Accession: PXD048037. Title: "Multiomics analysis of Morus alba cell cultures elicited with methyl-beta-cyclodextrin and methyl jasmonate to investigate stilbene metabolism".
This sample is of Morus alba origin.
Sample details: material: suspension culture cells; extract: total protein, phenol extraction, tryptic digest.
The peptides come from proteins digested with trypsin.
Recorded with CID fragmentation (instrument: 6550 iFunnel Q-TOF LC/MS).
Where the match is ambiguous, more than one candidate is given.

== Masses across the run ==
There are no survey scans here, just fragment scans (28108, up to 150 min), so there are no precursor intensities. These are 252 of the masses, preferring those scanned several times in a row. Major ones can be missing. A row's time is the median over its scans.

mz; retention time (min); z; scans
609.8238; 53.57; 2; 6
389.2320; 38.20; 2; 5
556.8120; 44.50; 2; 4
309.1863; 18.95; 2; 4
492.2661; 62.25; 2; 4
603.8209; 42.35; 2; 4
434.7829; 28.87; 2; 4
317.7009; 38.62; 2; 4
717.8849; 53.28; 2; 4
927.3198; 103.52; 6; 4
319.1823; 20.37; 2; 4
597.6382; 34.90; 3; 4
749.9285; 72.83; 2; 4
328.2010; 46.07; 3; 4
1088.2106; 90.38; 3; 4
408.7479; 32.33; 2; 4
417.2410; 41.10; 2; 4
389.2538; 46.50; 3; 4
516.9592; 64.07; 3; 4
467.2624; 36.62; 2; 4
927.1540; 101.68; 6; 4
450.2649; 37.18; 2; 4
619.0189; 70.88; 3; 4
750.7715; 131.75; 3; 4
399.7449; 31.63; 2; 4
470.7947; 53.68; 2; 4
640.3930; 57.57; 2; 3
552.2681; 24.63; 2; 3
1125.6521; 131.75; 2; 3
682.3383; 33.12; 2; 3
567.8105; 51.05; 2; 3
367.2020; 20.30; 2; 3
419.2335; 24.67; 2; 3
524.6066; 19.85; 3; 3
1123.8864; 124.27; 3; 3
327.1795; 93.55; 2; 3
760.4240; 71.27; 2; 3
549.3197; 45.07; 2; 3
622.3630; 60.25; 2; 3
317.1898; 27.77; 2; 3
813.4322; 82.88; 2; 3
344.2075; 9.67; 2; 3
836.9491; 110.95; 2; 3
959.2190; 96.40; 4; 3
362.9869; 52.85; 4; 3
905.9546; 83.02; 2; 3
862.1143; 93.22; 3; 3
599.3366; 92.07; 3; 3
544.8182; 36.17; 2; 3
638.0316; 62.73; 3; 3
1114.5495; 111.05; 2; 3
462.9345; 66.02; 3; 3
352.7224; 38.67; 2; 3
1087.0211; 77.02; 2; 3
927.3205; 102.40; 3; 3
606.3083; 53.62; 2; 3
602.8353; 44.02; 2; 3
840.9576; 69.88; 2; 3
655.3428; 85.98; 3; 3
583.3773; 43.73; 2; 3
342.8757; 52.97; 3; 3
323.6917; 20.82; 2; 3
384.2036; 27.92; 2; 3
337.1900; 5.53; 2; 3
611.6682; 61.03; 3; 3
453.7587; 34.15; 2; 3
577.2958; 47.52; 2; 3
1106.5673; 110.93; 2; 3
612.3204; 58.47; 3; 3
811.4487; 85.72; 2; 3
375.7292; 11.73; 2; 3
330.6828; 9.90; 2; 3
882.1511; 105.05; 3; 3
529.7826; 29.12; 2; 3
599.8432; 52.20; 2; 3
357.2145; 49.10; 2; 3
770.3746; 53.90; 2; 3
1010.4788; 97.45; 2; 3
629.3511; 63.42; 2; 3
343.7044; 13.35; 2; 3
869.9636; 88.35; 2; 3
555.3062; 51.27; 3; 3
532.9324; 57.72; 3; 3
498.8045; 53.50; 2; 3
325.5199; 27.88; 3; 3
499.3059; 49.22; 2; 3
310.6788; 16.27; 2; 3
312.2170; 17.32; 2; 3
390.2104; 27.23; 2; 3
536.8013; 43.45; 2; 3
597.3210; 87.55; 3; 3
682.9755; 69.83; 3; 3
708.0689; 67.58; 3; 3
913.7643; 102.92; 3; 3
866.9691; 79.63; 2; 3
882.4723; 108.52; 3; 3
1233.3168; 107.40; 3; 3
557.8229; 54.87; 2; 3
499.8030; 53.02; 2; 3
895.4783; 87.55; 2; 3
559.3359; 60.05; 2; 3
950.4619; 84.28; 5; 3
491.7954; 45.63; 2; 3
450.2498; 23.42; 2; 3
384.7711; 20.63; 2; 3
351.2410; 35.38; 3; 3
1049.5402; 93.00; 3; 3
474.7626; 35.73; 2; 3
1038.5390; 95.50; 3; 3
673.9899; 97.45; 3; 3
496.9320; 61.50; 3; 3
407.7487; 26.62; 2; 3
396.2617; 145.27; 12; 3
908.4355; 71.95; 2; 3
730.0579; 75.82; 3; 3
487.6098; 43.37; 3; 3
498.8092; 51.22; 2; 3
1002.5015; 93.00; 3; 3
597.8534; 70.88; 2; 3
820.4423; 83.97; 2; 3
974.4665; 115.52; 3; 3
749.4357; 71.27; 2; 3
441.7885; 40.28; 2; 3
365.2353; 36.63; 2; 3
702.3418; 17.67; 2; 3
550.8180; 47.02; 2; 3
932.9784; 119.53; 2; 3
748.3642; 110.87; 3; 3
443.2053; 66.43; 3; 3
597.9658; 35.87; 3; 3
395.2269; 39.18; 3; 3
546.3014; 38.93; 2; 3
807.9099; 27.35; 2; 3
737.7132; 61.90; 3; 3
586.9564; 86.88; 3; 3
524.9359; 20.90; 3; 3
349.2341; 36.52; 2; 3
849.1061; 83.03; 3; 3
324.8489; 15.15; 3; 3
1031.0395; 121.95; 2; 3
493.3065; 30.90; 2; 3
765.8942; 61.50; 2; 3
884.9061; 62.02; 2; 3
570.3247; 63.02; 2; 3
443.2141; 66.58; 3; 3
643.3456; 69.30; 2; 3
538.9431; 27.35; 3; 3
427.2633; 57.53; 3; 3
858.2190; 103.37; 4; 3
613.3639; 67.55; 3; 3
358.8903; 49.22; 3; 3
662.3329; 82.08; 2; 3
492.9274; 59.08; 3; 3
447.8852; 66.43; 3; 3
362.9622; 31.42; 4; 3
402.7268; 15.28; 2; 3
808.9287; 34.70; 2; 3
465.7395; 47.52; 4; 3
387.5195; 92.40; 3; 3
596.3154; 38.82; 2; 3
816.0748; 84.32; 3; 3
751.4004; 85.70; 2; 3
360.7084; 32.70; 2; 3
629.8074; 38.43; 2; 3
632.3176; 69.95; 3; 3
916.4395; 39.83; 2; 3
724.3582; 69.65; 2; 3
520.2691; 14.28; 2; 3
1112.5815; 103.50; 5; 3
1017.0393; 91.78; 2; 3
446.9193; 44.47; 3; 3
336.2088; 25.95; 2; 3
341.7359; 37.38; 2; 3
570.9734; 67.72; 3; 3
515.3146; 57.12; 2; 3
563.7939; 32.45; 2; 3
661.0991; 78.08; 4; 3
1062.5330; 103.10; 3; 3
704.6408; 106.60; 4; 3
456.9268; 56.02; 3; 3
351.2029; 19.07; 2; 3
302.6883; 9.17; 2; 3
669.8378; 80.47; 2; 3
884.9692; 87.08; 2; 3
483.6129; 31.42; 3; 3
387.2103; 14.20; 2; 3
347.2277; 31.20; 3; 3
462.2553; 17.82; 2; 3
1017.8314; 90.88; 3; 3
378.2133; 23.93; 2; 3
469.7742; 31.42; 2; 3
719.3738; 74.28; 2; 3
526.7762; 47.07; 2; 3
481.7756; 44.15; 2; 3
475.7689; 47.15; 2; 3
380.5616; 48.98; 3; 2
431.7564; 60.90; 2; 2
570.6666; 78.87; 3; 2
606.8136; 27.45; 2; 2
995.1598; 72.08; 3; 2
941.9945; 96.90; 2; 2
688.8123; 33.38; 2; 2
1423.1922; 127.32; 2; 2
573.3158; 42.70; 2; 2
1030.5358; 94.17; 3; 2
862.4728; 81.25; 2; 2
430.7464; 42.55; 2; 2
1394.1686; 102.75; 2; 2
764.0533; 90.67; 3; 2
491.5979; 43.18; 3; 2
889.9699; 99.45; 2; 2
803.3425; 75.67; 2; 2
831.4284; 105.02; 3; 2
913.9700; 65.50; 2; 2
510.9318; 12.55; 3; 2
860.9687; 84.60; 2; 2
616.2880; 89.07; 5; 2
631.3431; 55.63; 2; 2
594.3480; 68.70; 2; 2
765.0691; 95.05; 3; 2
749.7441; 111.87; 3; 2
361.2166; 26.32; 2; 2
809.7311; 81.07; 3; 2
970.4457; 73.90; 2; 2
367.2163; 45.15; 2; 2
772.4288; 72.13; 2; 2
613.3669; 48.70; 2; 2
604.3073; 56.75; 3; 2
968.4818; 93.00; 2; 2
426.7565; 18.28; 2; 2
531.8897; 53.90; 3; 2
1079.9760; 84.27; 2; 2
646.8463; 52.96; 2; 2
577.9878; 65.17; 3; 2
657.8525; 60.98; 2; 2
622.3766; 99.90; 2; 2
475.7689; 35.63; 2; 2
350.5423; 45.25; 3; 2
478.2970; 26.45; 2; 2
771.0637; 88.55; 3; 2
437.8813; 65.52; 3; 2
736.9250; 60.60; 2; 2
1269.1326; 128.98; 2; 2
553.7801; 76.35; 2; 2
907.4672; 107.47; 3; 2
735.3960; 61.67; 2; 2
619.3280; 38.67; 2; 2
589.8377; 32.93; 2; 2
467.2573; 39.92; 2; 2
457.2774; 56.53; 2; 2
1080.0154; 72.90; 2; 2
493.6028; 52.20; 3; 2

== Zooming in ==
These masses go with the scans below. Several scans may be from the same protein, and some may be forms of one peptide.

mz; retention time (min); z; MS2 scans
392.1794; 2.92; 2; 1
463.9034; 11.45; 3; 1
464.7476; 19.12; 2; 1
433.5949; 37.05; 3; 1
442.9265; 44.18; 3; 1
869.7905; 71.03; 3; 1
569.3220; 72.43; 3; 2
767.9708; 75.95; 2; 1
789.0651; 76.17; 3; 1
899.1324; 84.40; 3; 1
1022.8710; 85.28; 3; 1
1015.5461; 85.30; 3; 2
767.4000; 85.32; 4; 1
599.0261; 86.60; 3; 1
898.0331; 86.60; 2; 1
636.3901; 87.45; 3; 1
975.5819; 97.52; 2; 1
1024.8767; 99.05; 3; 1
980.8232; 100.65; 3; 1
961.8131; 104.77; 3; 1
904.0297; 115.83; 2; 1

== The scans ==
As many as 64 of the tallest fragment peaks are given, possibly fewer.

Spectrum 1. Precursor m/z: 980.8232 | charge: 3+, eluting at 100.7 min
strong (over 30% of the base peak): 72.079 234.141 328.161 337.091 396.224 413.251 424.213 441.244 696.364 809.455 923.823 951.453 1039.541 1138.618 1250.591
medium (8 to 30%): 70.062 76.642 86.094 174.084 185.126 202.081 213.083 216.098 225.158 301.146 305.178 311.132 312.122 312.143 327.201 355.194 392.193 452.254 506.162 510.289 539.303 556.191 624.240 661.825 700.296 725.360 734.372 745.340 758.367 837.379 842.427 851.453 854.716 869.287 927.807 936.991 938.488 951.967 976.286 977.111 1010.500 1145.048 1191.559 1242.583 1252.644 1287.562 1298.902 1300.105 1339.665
Fragment ions: {"70.06": "imm P", "72.08": "imm V", "86.09": "imm L/I", "174.08": "int SN-CO", "202.08": "int SN", "216.10": "int QS", "234.14": "y2", "301.15": "int SNV", "305.18": "y3", "392.19": "int PFF", "396.22": "y7-H2O^2", "424.21": "b5-NH3", "441.24": "b5", "452.25": "y4", "661.83": "y12-NH3^2", "696.36": "y6", "725.36": "y13-H2O^2", "734.37": "y13^2", "809.46": "y7", "851.45": "b9", "938.49": "y8", "1039.54": "y9", "1138.62": "y10", "1250.59": "y22^2", "1252.64": "y11", "1300.11": "y23^2", "1339.67": "y12"}
Match: GLNGVPDVVEC(+57.02)SFVQSNVTELPFFASK
Probability: 99%
Competing matches: none found

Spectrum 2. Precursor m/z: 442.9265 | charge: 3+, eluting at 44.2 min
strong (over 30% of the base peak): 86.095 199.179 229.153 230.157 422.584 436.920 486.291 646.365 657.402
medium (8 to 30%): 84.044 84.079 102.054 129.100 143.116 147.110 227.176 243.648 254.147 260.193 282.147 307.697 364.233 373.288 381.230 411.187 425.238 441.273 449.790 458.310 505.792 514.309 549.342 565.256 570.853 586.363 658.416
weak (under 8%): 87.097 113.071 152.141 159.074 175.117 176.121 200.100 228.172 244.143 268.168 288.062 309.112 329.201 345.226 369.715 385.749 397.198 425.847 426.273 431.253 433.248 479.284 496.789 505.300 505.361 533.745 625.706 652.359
Fragment ions: {"84.04": "imm E-H2O", "84.08": "imm K-NH3", "86.10": "imm L/I", "102.05": "a1", "147.11": "y1", "159.07": "a2", "243.65": "y4^2", "260.19": "y2", "282.15": "b3-H2O", "329.20": "y5^2", "385.75": "y6^2", "411.19": "b4-H2O", "436.92": "precursor-H2O^3", "441.27": "y7-NH3^2", "449.79": "y7^2", "486.29": "y4", "505.30": "y8-H2O^2", "505.79": "y8-NH3^2", "514.31": "y8^2", "570.85": "y9^2", "652.36": "b6-H2O", "657.40": "y5"}
Match: EGLEKLK(+43.01)PELK
Probability: 80%
Competing matches: EGLEK(+43.01)LKPELK (confidence 10%)

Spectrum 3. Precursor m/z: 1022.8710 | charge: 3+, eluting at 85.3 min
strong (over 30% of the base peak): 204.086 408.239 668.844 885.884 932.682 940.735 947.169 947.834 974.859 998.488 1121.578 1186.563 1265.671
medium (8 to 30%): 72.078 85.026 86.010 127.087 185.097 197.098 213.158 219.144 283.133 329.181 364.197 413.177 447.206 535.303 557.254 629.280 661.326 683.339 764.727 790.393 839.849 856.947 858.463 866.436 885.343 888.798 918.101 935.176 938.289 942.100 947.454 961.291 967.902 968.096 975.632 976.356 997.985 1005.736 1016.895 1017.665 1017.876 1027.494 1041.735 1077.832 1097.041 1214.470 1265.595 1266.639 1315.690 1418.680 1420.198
Fragment ions: {"72.08": "imm V", "364.20": "y6^2", "668.84": "y13^2", "856.95": "b16-H2O^2", "1097.04": "y21^2"}
Match: LNPLVSHLSLYDIAATPGVAADVSHINTR with a sodium ion in place of a proton (+21.982 Da); the site is not settled
Probability: 30%
Competing matches: none found

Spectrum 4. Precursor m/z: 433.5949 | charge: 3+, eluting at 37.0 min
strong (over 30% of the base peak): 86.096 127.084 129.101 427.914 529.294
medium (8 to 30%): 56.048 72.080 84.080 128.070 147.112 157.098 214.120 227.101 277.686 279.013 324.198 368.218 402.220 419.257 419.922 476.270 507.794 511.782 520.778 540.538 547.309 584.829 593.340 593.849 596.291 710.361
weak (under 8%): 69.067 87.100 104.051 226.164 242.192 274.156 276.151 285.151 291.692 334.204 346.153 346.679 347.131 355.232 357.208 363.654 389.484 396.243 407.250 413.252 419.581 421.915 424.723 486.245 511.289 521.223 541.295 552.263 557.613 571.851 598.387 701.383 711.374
Fragment ions: no ion series assigned
Match: no confident match

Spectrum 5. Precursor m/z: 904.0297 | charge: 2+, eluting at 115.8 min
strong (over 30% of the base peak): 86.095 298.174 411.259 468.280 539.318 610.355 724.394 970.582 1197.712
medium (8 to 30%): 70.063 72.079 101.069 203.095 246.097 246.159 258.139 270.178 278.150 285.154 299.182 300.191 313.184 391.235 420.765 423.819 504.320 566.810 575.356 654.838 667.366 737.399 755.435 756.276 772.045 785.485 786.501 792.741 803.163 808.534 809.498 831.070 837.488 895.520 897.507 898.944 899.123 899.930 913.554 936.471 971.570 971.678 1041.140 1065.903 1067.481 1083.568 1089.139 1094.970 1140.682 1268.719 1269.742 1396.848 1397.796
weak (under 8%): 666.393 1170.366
Fragment ions: {"70.06": "imm P", "72.08": "imm V", "86.10": "imm L/I", "270.18": "a3", "278.15": "y2", "285.15": "int GGIG", "298.17": "b3", "313.18": "int LGAA", "391.24": "y3", "411.26": "b4", "468.28": "b5", "504.32": "y4", "539.32": "b6", "575.36": "y5", "610.36": "b7", "667.37": "b8", "724.39": "b9", "755.44": "y16^2", "785.49": "y7", "837.49": "b10", "895.52": "precursor-NH3^2", "913.55": "y8", "970.58": "y9", "1140.68": "y11", "1197.71": "y12", "1268.72": "y13"}
Match: (+27.99)-VAVLGAAGGIGQPLALLMK
Probability: 90%
Competing matches: none found

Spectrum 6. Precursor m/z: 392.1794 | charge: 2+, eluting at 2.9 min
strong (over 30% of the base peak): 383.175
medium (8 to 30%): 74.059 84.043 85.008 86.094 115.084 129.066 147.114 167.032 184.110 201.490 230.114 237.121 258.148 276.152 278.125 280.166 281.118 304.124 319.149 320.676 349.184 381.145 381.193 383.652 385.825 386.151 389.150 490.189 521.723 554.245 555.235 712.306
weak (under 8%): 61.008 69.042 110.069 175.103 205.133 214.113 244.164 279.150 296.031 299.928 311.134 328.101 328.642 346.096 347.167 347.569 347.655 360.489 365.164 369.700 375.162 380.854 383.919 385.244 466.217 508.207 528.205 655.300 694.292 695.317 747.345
Fragment ions: {"74.06": "imm T", "84.04": "imm E-H2O", "129.07": "b2", "147.11": "y1", "230.11": "b3", "258.15": "y2-H2O", "276.15": "y2", "319.15": "y5-H2O^2", "347.66": "y6-H2O^2", "375.16": "b4-H2O", "383.18": "precursor-H2O^2", "490.19": "b5-H2O", "508.21": "b5", "554.25": "y4", "655.30": "y5", "694.29": "y6-H2O", "712.31": "y6"}
Match: AGTYDEK
Probability: 95%
Competing matches: none found

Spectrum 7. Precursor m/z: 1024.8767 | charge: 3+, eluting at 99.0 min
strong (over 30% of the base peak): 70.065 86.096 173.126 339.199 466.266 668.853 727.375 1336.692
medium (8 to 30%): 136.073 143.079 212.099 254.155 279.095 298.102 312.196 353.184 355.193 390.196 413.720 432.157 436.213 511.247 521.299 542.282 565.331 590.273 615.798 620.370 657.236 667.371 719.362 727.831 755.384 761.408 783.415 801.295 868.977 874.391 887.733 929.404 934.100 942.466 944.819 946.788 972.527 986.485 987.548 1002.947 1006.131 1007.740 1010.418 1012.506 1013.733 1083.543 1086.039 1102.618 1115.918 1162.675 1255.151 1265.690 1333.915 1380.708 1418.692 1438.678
Fragment ions: {"70.07": "imm P", "86.10": "imm L/I", "136.07": "imm Y", "143.08": "int AA", "279.10": "int YD", "353.18": "b3", "355.19": "y6-H2O^2", "413.72": "y7^2", "466.27": "b4", "511.25": "int PGVAAD", "542.28": "y10^2", "565.33": "b5", "668.85": "y13^2", "719.36": "y14^2", "727.38": "y6", "868.98": "b16^2", "972.53": "b9-NH3", "1012.51": "y9", "1083.54": "y10", "1086.04": "y21^2", "1102.62": "b10", "1265.69": "b11", "1336.69": "y13", "1380.71": "b12"}
Match: (+27.99)-LNPLVSHLSLYDIAATPGVAADVSHINTR
Probability: 35%
Competing matches: none found

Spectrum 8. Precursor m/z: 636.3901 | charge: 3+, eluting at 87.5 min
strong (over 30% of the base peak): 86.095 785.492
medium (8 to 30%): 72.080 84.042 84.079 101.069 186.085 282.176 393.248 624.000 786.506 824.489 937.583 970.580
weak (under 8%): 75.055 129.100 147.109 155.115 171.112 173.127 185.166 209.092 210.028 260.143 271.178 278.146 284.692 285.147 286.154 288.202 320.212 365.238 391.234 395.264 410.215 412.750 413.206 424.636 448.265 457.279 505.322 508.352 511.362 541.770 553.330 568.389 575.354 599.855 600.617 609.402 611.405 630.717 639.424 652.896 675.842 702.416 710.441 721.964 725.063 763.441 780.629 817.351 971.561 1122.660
Against scan 5, the neutral mass is about 100.10 Da heavier. The peaks in common include scan 5's y3, y5, y7 and y9. Moved by the same mass: scan 5's b4 to 511.36 (b5 here), b5 to 568.39 (b6 here), b6 to 639.42 (b7 here), b9 to 824.49 (b10 here), b10 to 937.58 (b11 here).
Fragment ions: {"72.08": "imm V", "84.08": "imm K-NH3", "86.10": "imm L/I", "101.07": "imm Q", "129.10": "y1-H2O", "171.11": "int VA", "186.09": "int GQ", "260.14": "y2-H2O", "284.69": "b6^2", "320.21": "b7^2", "391.23": "y3", "393.25": "y7^2", "395.26": "int PLAL", "412.75": "b10^2", "457.28": "y8^2", "511.36": "b5", "553.33": "b13-NH3^2", "568.39": "b6", "575.35": "y5", "630.72": "precursor-NH3^3", "639.42": "b7", "702.42": "b16^2", "785.49": "y7", "824.49": "b10", "937.58": "b11", "970.58": "y9", "1122.66": "b13"}
Match: KVAVLGAAGGIGQPLALLMK
Probability: 99%
Competing matches: none found

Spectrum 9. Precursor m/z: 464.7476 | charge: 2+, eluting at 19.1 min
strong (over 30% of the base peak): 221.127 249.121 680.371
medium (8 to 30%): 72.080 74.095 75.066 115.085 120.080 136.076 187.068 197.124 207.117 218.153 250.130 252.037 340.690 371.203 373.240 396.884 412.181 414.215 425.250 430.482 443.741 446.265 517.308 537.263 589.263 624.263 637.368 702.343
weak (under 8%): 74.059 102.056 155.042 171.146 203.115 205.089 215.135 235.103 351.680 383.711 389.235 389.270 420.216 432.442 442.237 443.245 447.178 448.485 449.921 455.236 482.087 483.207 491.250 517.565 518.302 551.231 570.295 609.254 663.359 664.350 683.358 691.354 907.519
Fragment ions: {"74.06": "a1", "120.08": "imm F", "136.08": "imm Y", "221.13": "a2", "249.12": "b2", "340.69": "y6^2", "412.18": "b3", "414.22": "y7^2", "446.27": "y4", "517.31": "y5", "680.37": "y6"}
Match: TFYAGKAK(+43.01)
Probability: 45%
Competing matches: TFYAGK(+43.01)AK (confidence 45%)

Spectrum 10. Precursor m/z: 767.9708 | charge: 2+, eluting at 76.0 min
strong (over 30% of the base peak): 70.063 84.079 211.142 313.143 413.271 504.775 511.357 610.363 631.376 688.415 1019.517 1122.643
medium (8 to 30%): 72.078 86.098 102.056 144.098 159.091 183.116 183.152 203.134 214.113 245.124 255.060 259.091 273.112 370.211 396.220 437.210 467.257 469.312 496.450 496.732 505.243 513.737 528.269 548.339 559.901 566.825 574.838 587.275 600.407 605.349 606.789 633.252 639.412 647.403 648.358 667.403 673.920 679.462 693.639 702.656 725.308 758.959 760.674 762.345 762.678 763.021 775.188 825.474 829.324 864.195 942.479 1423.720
Compared with scan 8, this peptide measures about 372.22 Da lighter. Recurring here: that scan's b5, b7 and b13. Moved by the same mass: scan 8's y5 to 203.13 (y2 here), y7 to 413.27 (y4 here).
Fragment ions: {"70.06": "imm P", "72.08": "imm V", "84.08": "imm K-NH3", "86.10": "imm L/I", "203.13": "y2", "211.14": "b2-NH3", "396.22": "int IGQP", "413.27": "y4", "511.36": "b5", "610.36": "b14^2", "639.41": "b7", "758.96": "precursor-H2O^2", "825.47": "y9", "1122.64": "b13"}
Match: KVAVLGAAGGIGQPLAL
Probability: 50%
Competing matches: none found

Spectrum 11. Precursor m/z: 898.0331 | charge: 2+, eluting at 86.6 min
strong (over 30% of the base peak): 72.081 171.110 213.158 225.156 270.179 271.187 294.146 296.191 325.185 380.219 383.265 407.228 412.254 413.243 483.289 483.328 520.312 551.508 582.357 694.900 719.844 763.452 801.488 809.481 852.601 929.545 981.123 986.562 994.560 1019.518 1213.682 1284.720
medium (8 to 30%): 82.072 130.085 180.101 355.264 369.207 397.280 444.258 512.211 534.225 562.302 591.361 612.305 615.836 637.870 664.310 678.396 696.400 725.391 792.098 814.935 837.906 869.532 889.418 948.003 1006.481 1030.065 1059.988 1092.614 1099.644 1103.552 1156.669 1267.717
Fragment ions: {"72.08": "imm V", "130.09": "y1-NH3", "171.11": "b2", "213.16": "int VL", "270.18": "b3", "294.15": "y2", "383.27": "b4", "407.23": "y3", "520.31": "y4", "582.36": "b7", "678.40": "y14^2", "696.40": "b9", "801.49": "y7", "809.48": "b10", "929.55": "y8", "986.56": "y9", "994.56": "b12", "1099.64": "y10", "1156.67": "y11", "1213.68": "y12", "1267.72": "y13-NH3", "1284.72": "y13"}
Match: VAVLGAAGGIGQPLALLM(+15.99)K
Probability: 99%
Competing matches: none found

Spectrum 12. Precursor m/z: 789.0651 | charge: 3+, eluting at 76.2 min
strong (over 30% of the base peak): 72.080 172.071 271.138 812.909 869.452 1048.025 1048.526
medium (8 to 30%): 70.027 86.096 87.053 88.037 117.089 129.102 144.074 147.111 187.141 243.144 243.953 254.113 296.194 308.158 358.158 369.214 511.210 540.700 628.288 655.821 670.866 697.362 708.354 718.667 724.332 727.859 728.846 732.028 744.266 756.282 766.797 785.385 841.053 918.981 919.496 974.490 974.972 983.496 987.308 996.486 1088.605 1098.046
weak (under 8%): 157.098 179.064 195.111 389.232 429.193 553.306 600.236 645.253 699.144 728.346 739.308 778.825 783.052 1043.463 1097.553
Fragment ions: {"72.08": "imm V", "86.10": "imm L/I", "87.05": "a1", "129.10": "y1-H2O", "144.07": "a2", "147.11": "y1", "157.10": "int GV", "172.07": "b2", "243.14": "a3", "254.11": "b3-NH3", "271.14": "b3", "358.16": "int VEE", "389.23": "y3", "429.19": "int EGLE", "511.21": "b5-H2O", "628.29": "b6", "655.82": "y11^2", "727.86": "y13^2", "783.05": "precursor-H2O^3", "812.91": "y15^2", "869.45": "y16^2", "918.98": "y17^2", "974.49": "y18-H2O^2", "974.97": "y18-NH3^2", "983.50": "y18^2", "1048.03": "y19^2", "1048.53": "y19^2+i", "1097.55": "y20^2", "1098.05": "y20^2+i"}
Match: NGVEEVLGLGSLSDYEKEGLEK
Probability: 90%
Competing matches: none found

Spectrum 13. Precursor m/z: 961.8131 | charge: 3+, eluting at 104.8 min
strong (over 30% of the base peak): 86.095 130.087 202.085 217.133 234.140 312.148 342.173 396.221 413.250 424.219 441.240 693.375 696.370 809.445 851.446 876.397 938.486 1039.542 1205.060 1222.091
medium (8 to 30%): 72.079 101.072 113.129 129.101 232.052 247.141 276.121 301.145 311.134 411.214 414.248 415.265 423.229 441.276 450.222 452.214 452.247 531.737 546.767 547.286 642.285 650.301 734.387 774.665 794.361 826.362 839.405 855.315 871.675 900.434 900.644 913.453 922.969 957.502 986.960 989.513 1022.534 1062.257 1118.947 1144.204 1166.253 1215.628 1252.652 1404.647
Compared with scan 1, this peptide measures about 57.03 Da lighter. Recurring here: scan 1's y2, y4, y6, y7, y8, y9, y11 and y13^2. Moved by the same mass, divided by the ion's charge: scan 1's y22^2 to 1222.09.
Fragment ions: {"72.08": "imm V", "86.10": "imm L/I", "129.10": "y1-H2O", "130.09": "y1-NH3", "234.14": "y2", "247.14": "int FV", "342.17": "b4", "396.22": "y7-H2O^2", "413.25": "a5", "423.23": "b5-H2O", "424.22": "b5-NH3", "441.24": "b5", "452.25": "y4", "696.37": "y6", "734.39": "y13^2", "809.45": "y7", "851.45": "b9", "938.49": "y8", "1022.53": "y9-NH3", "1039.54": "y9", "1222.09": "y22^2", "1252.65": "y11"}
Match: GLNGVPDVVECSFVQSNVTELPFFASK
Probability: 90%
Competing matches: none found

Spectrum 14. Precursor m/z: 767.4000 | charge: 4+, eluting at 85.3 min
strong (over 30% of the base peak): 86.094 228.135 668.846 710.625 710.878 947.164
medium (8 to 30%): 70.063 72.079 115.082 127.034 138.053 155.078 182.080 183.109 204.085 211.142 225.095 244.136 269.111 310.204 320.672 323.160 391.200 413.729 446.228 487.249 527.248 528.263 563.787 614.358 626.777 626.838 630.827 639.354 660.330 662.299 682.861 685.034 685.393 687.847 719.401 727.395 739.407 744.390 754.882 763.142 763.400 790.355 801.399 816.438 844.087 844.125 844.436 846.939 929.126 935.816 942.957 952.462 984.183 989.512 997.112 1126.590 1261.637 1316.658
Fragment ions: no ion series assigned
Match: unassigned

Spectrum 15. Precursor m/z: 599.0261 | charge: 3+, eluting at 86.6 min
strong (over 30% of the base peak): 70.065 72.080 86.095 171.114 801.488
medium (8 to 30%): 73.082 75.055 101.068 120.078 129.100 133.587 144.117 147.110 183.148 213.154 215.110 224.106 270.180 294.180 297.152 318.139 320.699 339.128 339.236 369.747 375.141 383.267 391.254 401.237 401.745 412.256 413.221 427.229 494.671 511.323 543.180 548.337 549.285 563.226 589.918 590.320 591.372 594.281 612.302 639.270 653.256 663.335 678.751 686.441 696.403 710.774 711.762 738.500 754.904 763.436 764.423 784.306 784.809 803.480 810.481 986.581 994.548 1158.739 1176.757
Same neutral mass as scan 11, at another charge and at about the same time. Recurring here: that scan's b2, b3, b4, b9, y7 and y9.
Fragment ions: {"70.07": "imm P", "72.08": "imm V", "73.08": "imm V+i", "86.10": "imm L/I", "147.11": "y1", "171.11": "b2", "270.18": "b3", "383.27": "b4", "511.32": "b6", "696.40": "b9", "763.44": "y16^2", "801.49": "y7", "986.58": "y9"}
Match: VAVLGAAGGIGQPLALLM(+15.99)K
Probability: 90%
Competing matches: none found

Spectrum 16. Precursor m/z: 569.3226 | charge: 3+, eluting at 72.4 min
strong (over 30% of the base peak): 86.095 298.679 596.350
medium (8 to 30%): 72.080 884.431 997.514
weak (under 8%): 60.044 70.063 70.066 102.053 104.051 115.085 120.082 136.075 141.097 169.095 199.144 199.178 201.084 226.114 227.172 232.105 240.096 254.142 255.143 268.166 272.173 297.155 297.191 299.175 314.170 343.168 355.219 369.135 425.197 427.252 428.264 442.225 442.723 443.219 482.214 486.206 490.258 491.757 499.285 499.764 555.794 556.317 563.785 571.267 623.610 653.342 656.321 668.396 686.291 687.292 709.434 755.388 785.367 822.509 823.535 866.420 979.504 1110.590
Fragment ions: {"70.07": "imm P", "72.08": "imm V", "86.10": "imm L/I", "102.05": "a1", "169.10": "int PA", "199.14": "int VV", "201.08": "b2", "255.14": "y2-NH3", "272.17": "y2", "298.68": "y6^2", "314.17": "b3", "355.22": "y7^2", "425.20": "b4-H2O", "427.25": "int DVVI", "428.26": "y4", "443.22": "b4", "571.27": "b6", "596.35": "y6", "686.29": "b7", "709.43": "y7", "785.37": "b8", "822.51": "y8", "866.42": "b9-H2O", "884.43": "b9", "979.50": "b10-H2O", "997.51": "b10", "1110.59": "b11"}
Match: EALEGADVVIIPAGVPR
Probability: 99%
Competing matches: none found

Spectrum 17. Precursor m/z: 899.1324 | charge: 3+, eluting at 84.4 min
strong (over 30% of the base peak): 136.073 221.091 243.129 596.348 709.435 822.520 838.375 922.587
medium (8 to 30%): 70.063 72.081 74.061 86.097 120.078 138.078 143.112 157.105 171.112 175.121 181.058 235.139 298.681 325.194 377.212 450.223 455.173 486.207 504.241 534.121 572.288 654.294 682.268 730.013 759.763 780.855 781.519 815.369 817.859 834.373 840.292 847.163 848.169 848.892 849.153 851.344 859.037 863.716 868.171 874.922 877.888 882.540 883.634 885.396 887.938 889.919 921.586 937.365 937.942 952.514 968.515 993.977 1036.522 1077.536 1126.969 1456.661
Relative to scan 16, this peptide measures about 989.43 Da heavier. Shared peaks include scan 16's y6, y6^2, y7 and y8.
Fragment ions: {"70.06": "imm P", "72.08": "imm V", "86.10": "imm L/I", "175.12": "y1", "221.09": "b2", "298.68": "y6^2", "596.35": "y6", "709.44": "y7", "780.86": "b15^2", "822.52": "y8", "834.37": "b8", "838.38": "b16^2", "921.59": "y9", "993.98": "b19^2"}
Match: GYAGEENIREALEGADVVIIPAGVPR
Probability: 90%
Competing matches: none found

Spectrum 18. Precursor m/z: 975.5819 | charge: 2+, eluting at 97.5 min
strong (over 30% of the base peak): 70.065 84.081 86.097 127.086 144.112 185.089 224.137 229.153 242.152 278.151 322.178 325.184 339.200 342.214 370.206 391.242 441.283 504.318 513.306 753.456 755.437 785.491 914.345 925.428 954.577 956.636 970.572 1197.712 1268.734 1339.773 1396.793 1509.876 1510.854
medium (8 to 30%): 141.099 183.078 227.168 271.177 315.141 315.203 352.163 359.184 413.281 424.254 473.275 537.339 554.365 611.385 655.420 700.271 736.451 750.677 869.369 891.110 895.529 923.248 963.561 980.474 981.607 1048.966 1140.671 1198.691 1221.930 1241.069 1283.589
Relative to scan 8, the neutral mass is about 43.00 Da heavier. Shared peaks include that scan's y3, y7 and y9. Moved by the same mass: that scan's b5 to 554.37, b6 to 611.39.
Fragment ions: {"70.07": "imm P", "84.08": "imm K-NH3", "86.10": "imm L/I", "144.11": "a1", "271.18": "b2", "278.15": "y2", "325.18": "b3-NH3", "339.20": "int QPL", "342.21": "b3", "391.24": "y3", "424.25": "b4-NH3", "441.28": "b4", "504.32": "y4", "537.34": "b5-NH3", "554.37": "b5", "611.39": "b6", "753.46": "b8", "755.44": "y16^2", "785.49": "y7", "963.56": "b11-NH3", "970.57": "y9", "1140.67": "y11", "1197.71": "y12", "1268.73": "y13", "1339.77": "y14", "1396.79": "y15", "1509.88": "y16"}
Match: K(+43.01)VAVLGAAGGIGQPLALLMK
Probability: 80%
Competing matches: (+43.01)-KVAVLGAAGGIGQPLALLMK (confidence 5%)

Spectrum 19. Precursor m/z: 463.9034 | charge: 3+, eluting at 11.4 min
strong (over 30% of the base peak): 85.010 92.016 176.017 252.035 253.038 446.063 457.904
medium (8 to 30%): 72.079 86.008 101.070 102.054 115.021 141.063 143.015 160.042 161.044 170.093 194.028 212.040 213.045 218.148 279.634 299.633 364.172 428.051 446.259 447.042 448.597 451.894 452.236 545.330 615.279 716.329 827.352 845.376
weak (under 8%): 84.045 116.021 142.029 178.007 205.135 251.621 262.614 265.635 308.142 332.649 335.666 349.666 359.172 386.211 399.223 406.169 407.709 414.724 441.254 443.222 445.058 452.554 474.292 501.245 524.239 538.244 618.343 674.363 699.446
Fragment ions: {"72.08": "imm V", "84.05": "imm E-H2O", "101.07": "imm Q", "102.05": "imm E", "218.15": "y2", "279.63": "b5^2", "299.63": "b6-NH3^2", "308.14": "b6^2", "349.67": "b7-H2O^2", "386.21": "b3", "399.22": "int VVEA", "407.71": "y8-H2O^2", "446.26": "y4", "457.90": "precursor-H2O^3", "501.25": "b4", "545.33": "y5", "615.28": "b6", "674.36": "y6", "716.33": "b7", "827.35": "b8-H2O", "845.38": "b8"}
Match: RTQDGGTEVVEAK
Probability: 99%
Competing matches: none found

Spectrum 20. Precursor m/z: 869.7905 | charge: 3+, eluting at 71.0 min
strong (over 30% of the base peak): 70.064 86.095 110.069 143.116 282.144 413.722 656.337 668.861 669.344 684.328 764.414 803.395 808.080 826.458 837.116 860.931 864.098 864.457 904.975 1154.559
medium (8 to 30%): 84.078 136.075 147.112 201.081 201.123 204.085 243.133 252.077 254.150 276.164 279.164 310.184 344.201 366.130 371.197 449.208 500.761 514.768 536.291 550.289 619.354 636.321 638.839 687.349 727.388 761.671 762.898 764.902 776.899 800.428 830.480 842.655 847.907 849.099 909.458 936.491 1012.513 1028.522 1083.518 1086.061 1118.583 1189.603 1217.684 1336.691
Fragment ions: {"70.06": "imm P", "86.10": "imm L/I", "110.07": "imm H", "136.08": "imm Y", "254.15": "int PGV", "276.16": "y2", "310.18": "b6-H2O^2", "413.72": "y7^2", "514.77": "b9^2", "550.29": "b10^2", "619.35": "b6-H2O", "668.86": "y13^2", "727.39": "y6", "762.90": "b15^2", "800.43": "b7", "826.46": "y7", "864.10": "precursor-NH3^3", "1012.51": "y9", "1028.52": "b9", "1086.06": "y21^2", "1336.69": "y13"}
Match: VSHLSLYDIAATPGVAADVSHINTR
Probability: 90%
Competing matches: none found

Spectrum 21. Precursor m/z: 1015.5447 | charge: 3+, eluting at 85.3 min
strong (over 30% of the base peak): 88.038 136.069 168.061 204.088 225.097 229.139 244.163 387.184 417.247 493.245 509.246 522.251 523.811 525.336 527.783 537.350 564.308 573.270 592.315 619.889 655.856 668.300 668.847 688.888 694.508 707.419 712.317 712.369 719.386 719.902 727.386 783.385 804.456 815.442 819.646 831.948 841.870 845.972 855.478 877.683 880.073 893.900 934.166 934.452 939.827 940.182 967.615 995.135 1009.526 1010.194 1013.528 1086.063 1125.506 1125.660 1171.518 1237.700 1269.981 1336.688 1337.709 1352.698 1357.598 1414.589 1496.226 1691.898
Against scan 20, the neutral mass is about 437.26 Da heavier. Recurring here: that scan's y6, y13, y13^2 and y21^2. Shifted by that mass: that scan's b7 to 1237.70 (b11 here).
Fragment ions: {"668.85": "y13^2", "719.39": "y14^2", "727.39": "y6", "804.46": "b15^2", "845.97": "b16-H2O^2", "1009.53": "precursor-H2O^3", "1086.06": "y21^2", "1237.70": "b11", "1336.69": "y13", "1352.70": "b12", "1691.90": "b16-NH3"}
Match: LNPLVSHLSLYDIAATPGVAADVSHINTR
Probability: 60%
Competing matches: none found

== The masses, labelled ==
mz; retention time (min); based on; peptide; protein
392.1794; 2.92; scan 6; AGTYDEK; Malate dehydrogenase (W9S9W9)
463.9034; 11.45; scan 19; RTQDGGTEVVEAK; Malate dehydrogenase (W9S9W9)
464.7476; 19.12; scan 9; TFYAGKAK(+43.01) (site uncertain); Malate dehydrogenase (W9S9W9)
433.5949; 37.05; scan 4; unassigned; -
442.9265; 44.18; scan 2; EGLEKLK(+43.01)PELK (site uncertain); Malate dehydrogenase (W9S9W9)
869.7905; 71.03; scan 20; VSHLSLYDIAATPGVAADVSHINTR; Malate dehydrogenase (W9S9W9)
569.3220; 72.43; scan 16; EALEGADVVIIPAGVPR; Malate dehydrogenase (W9S9W9)
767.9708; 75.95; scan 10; KVAVLGAAGGIGQPLAL (uncertain); Malate dehydrogenase (W9S9W9), if the peptide is right
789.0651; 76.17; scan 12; NGVEEVLGLGSLSDYEKEGLEK; Malate dehydrogenase (W9S9W9)
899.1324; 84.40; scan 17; GYAGEENIREALEGADVVIIPAGVPR; Malate dehydrogenase (W9S9W9)
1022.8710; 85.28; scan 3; LNPLVSHLSLYDIAATPGVAADVSHINTR, carrying a sodium ion in place of a proton (+21.982 Da) at an undetermined site (only a guess); Malate dehydrogenase (W9S9W9), if the peptide is right
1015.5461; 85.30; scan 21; LNPLVSHLSLYDIAATPGVAADVSHINTR (uncertain); Malate dehydrogenase (W9S9W9), if the peptide is right
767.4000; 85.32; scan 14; unassigned; -
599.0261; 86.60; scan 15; VAVLGAAGGIGQPLALLM(+15.99)K; Malate dehydrogenase (W9S9W9)
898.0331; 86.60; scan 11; VAVLGAAGGIGQPLALLM(+15.99)K; Malate dehydrogenase (W9S9W9)
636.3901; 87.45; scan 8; KVAVLGAAGGIGQPLALLMK; Malate dehydrogenase (W9S9W9)
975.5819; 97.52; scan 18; K(+43.01)VAVLGAAGGIGQPLALLMK (site uncertain); Malate dehydrogenase (W9S9W9)
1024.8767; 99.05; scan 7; (+27.99)-LNPLVSHLSLYDIAATPGVAADVSHINTR (only a guess); Malate dehydrogenase (W9S9W9), if the peptide is right
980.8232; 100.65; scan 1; GLNGVPDVVEC(+57.02)SFVQSNVTELPFFASK; Malate dehydrogenase (W9S9W9)
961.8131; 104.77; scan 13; GLNGVPDVVECSFVQSNVTELPFFASK; Malate dehydrogenase (W9S9W9)
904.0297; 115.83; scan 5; (+27.99)-VAVLGAAGGIGQPLALLMK; Malate dehydrogenase (W9S9W9)

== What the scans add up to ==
- Scans 1, 2, 5, 6, 8, 9, 11, 12, 13, 15, 16, 17, 18, 19 and 20: 11 peptides of Malate dehydrogenase (L484_018688, W9S9W9, Morus notabilis). These scans cover residues 38-57, 62-86, 91-116, 170-176, 191-198, 241-253, 277-303 and 309-336 of its 349 residues. Scans 3, 7, 10 and 21 may belong here too.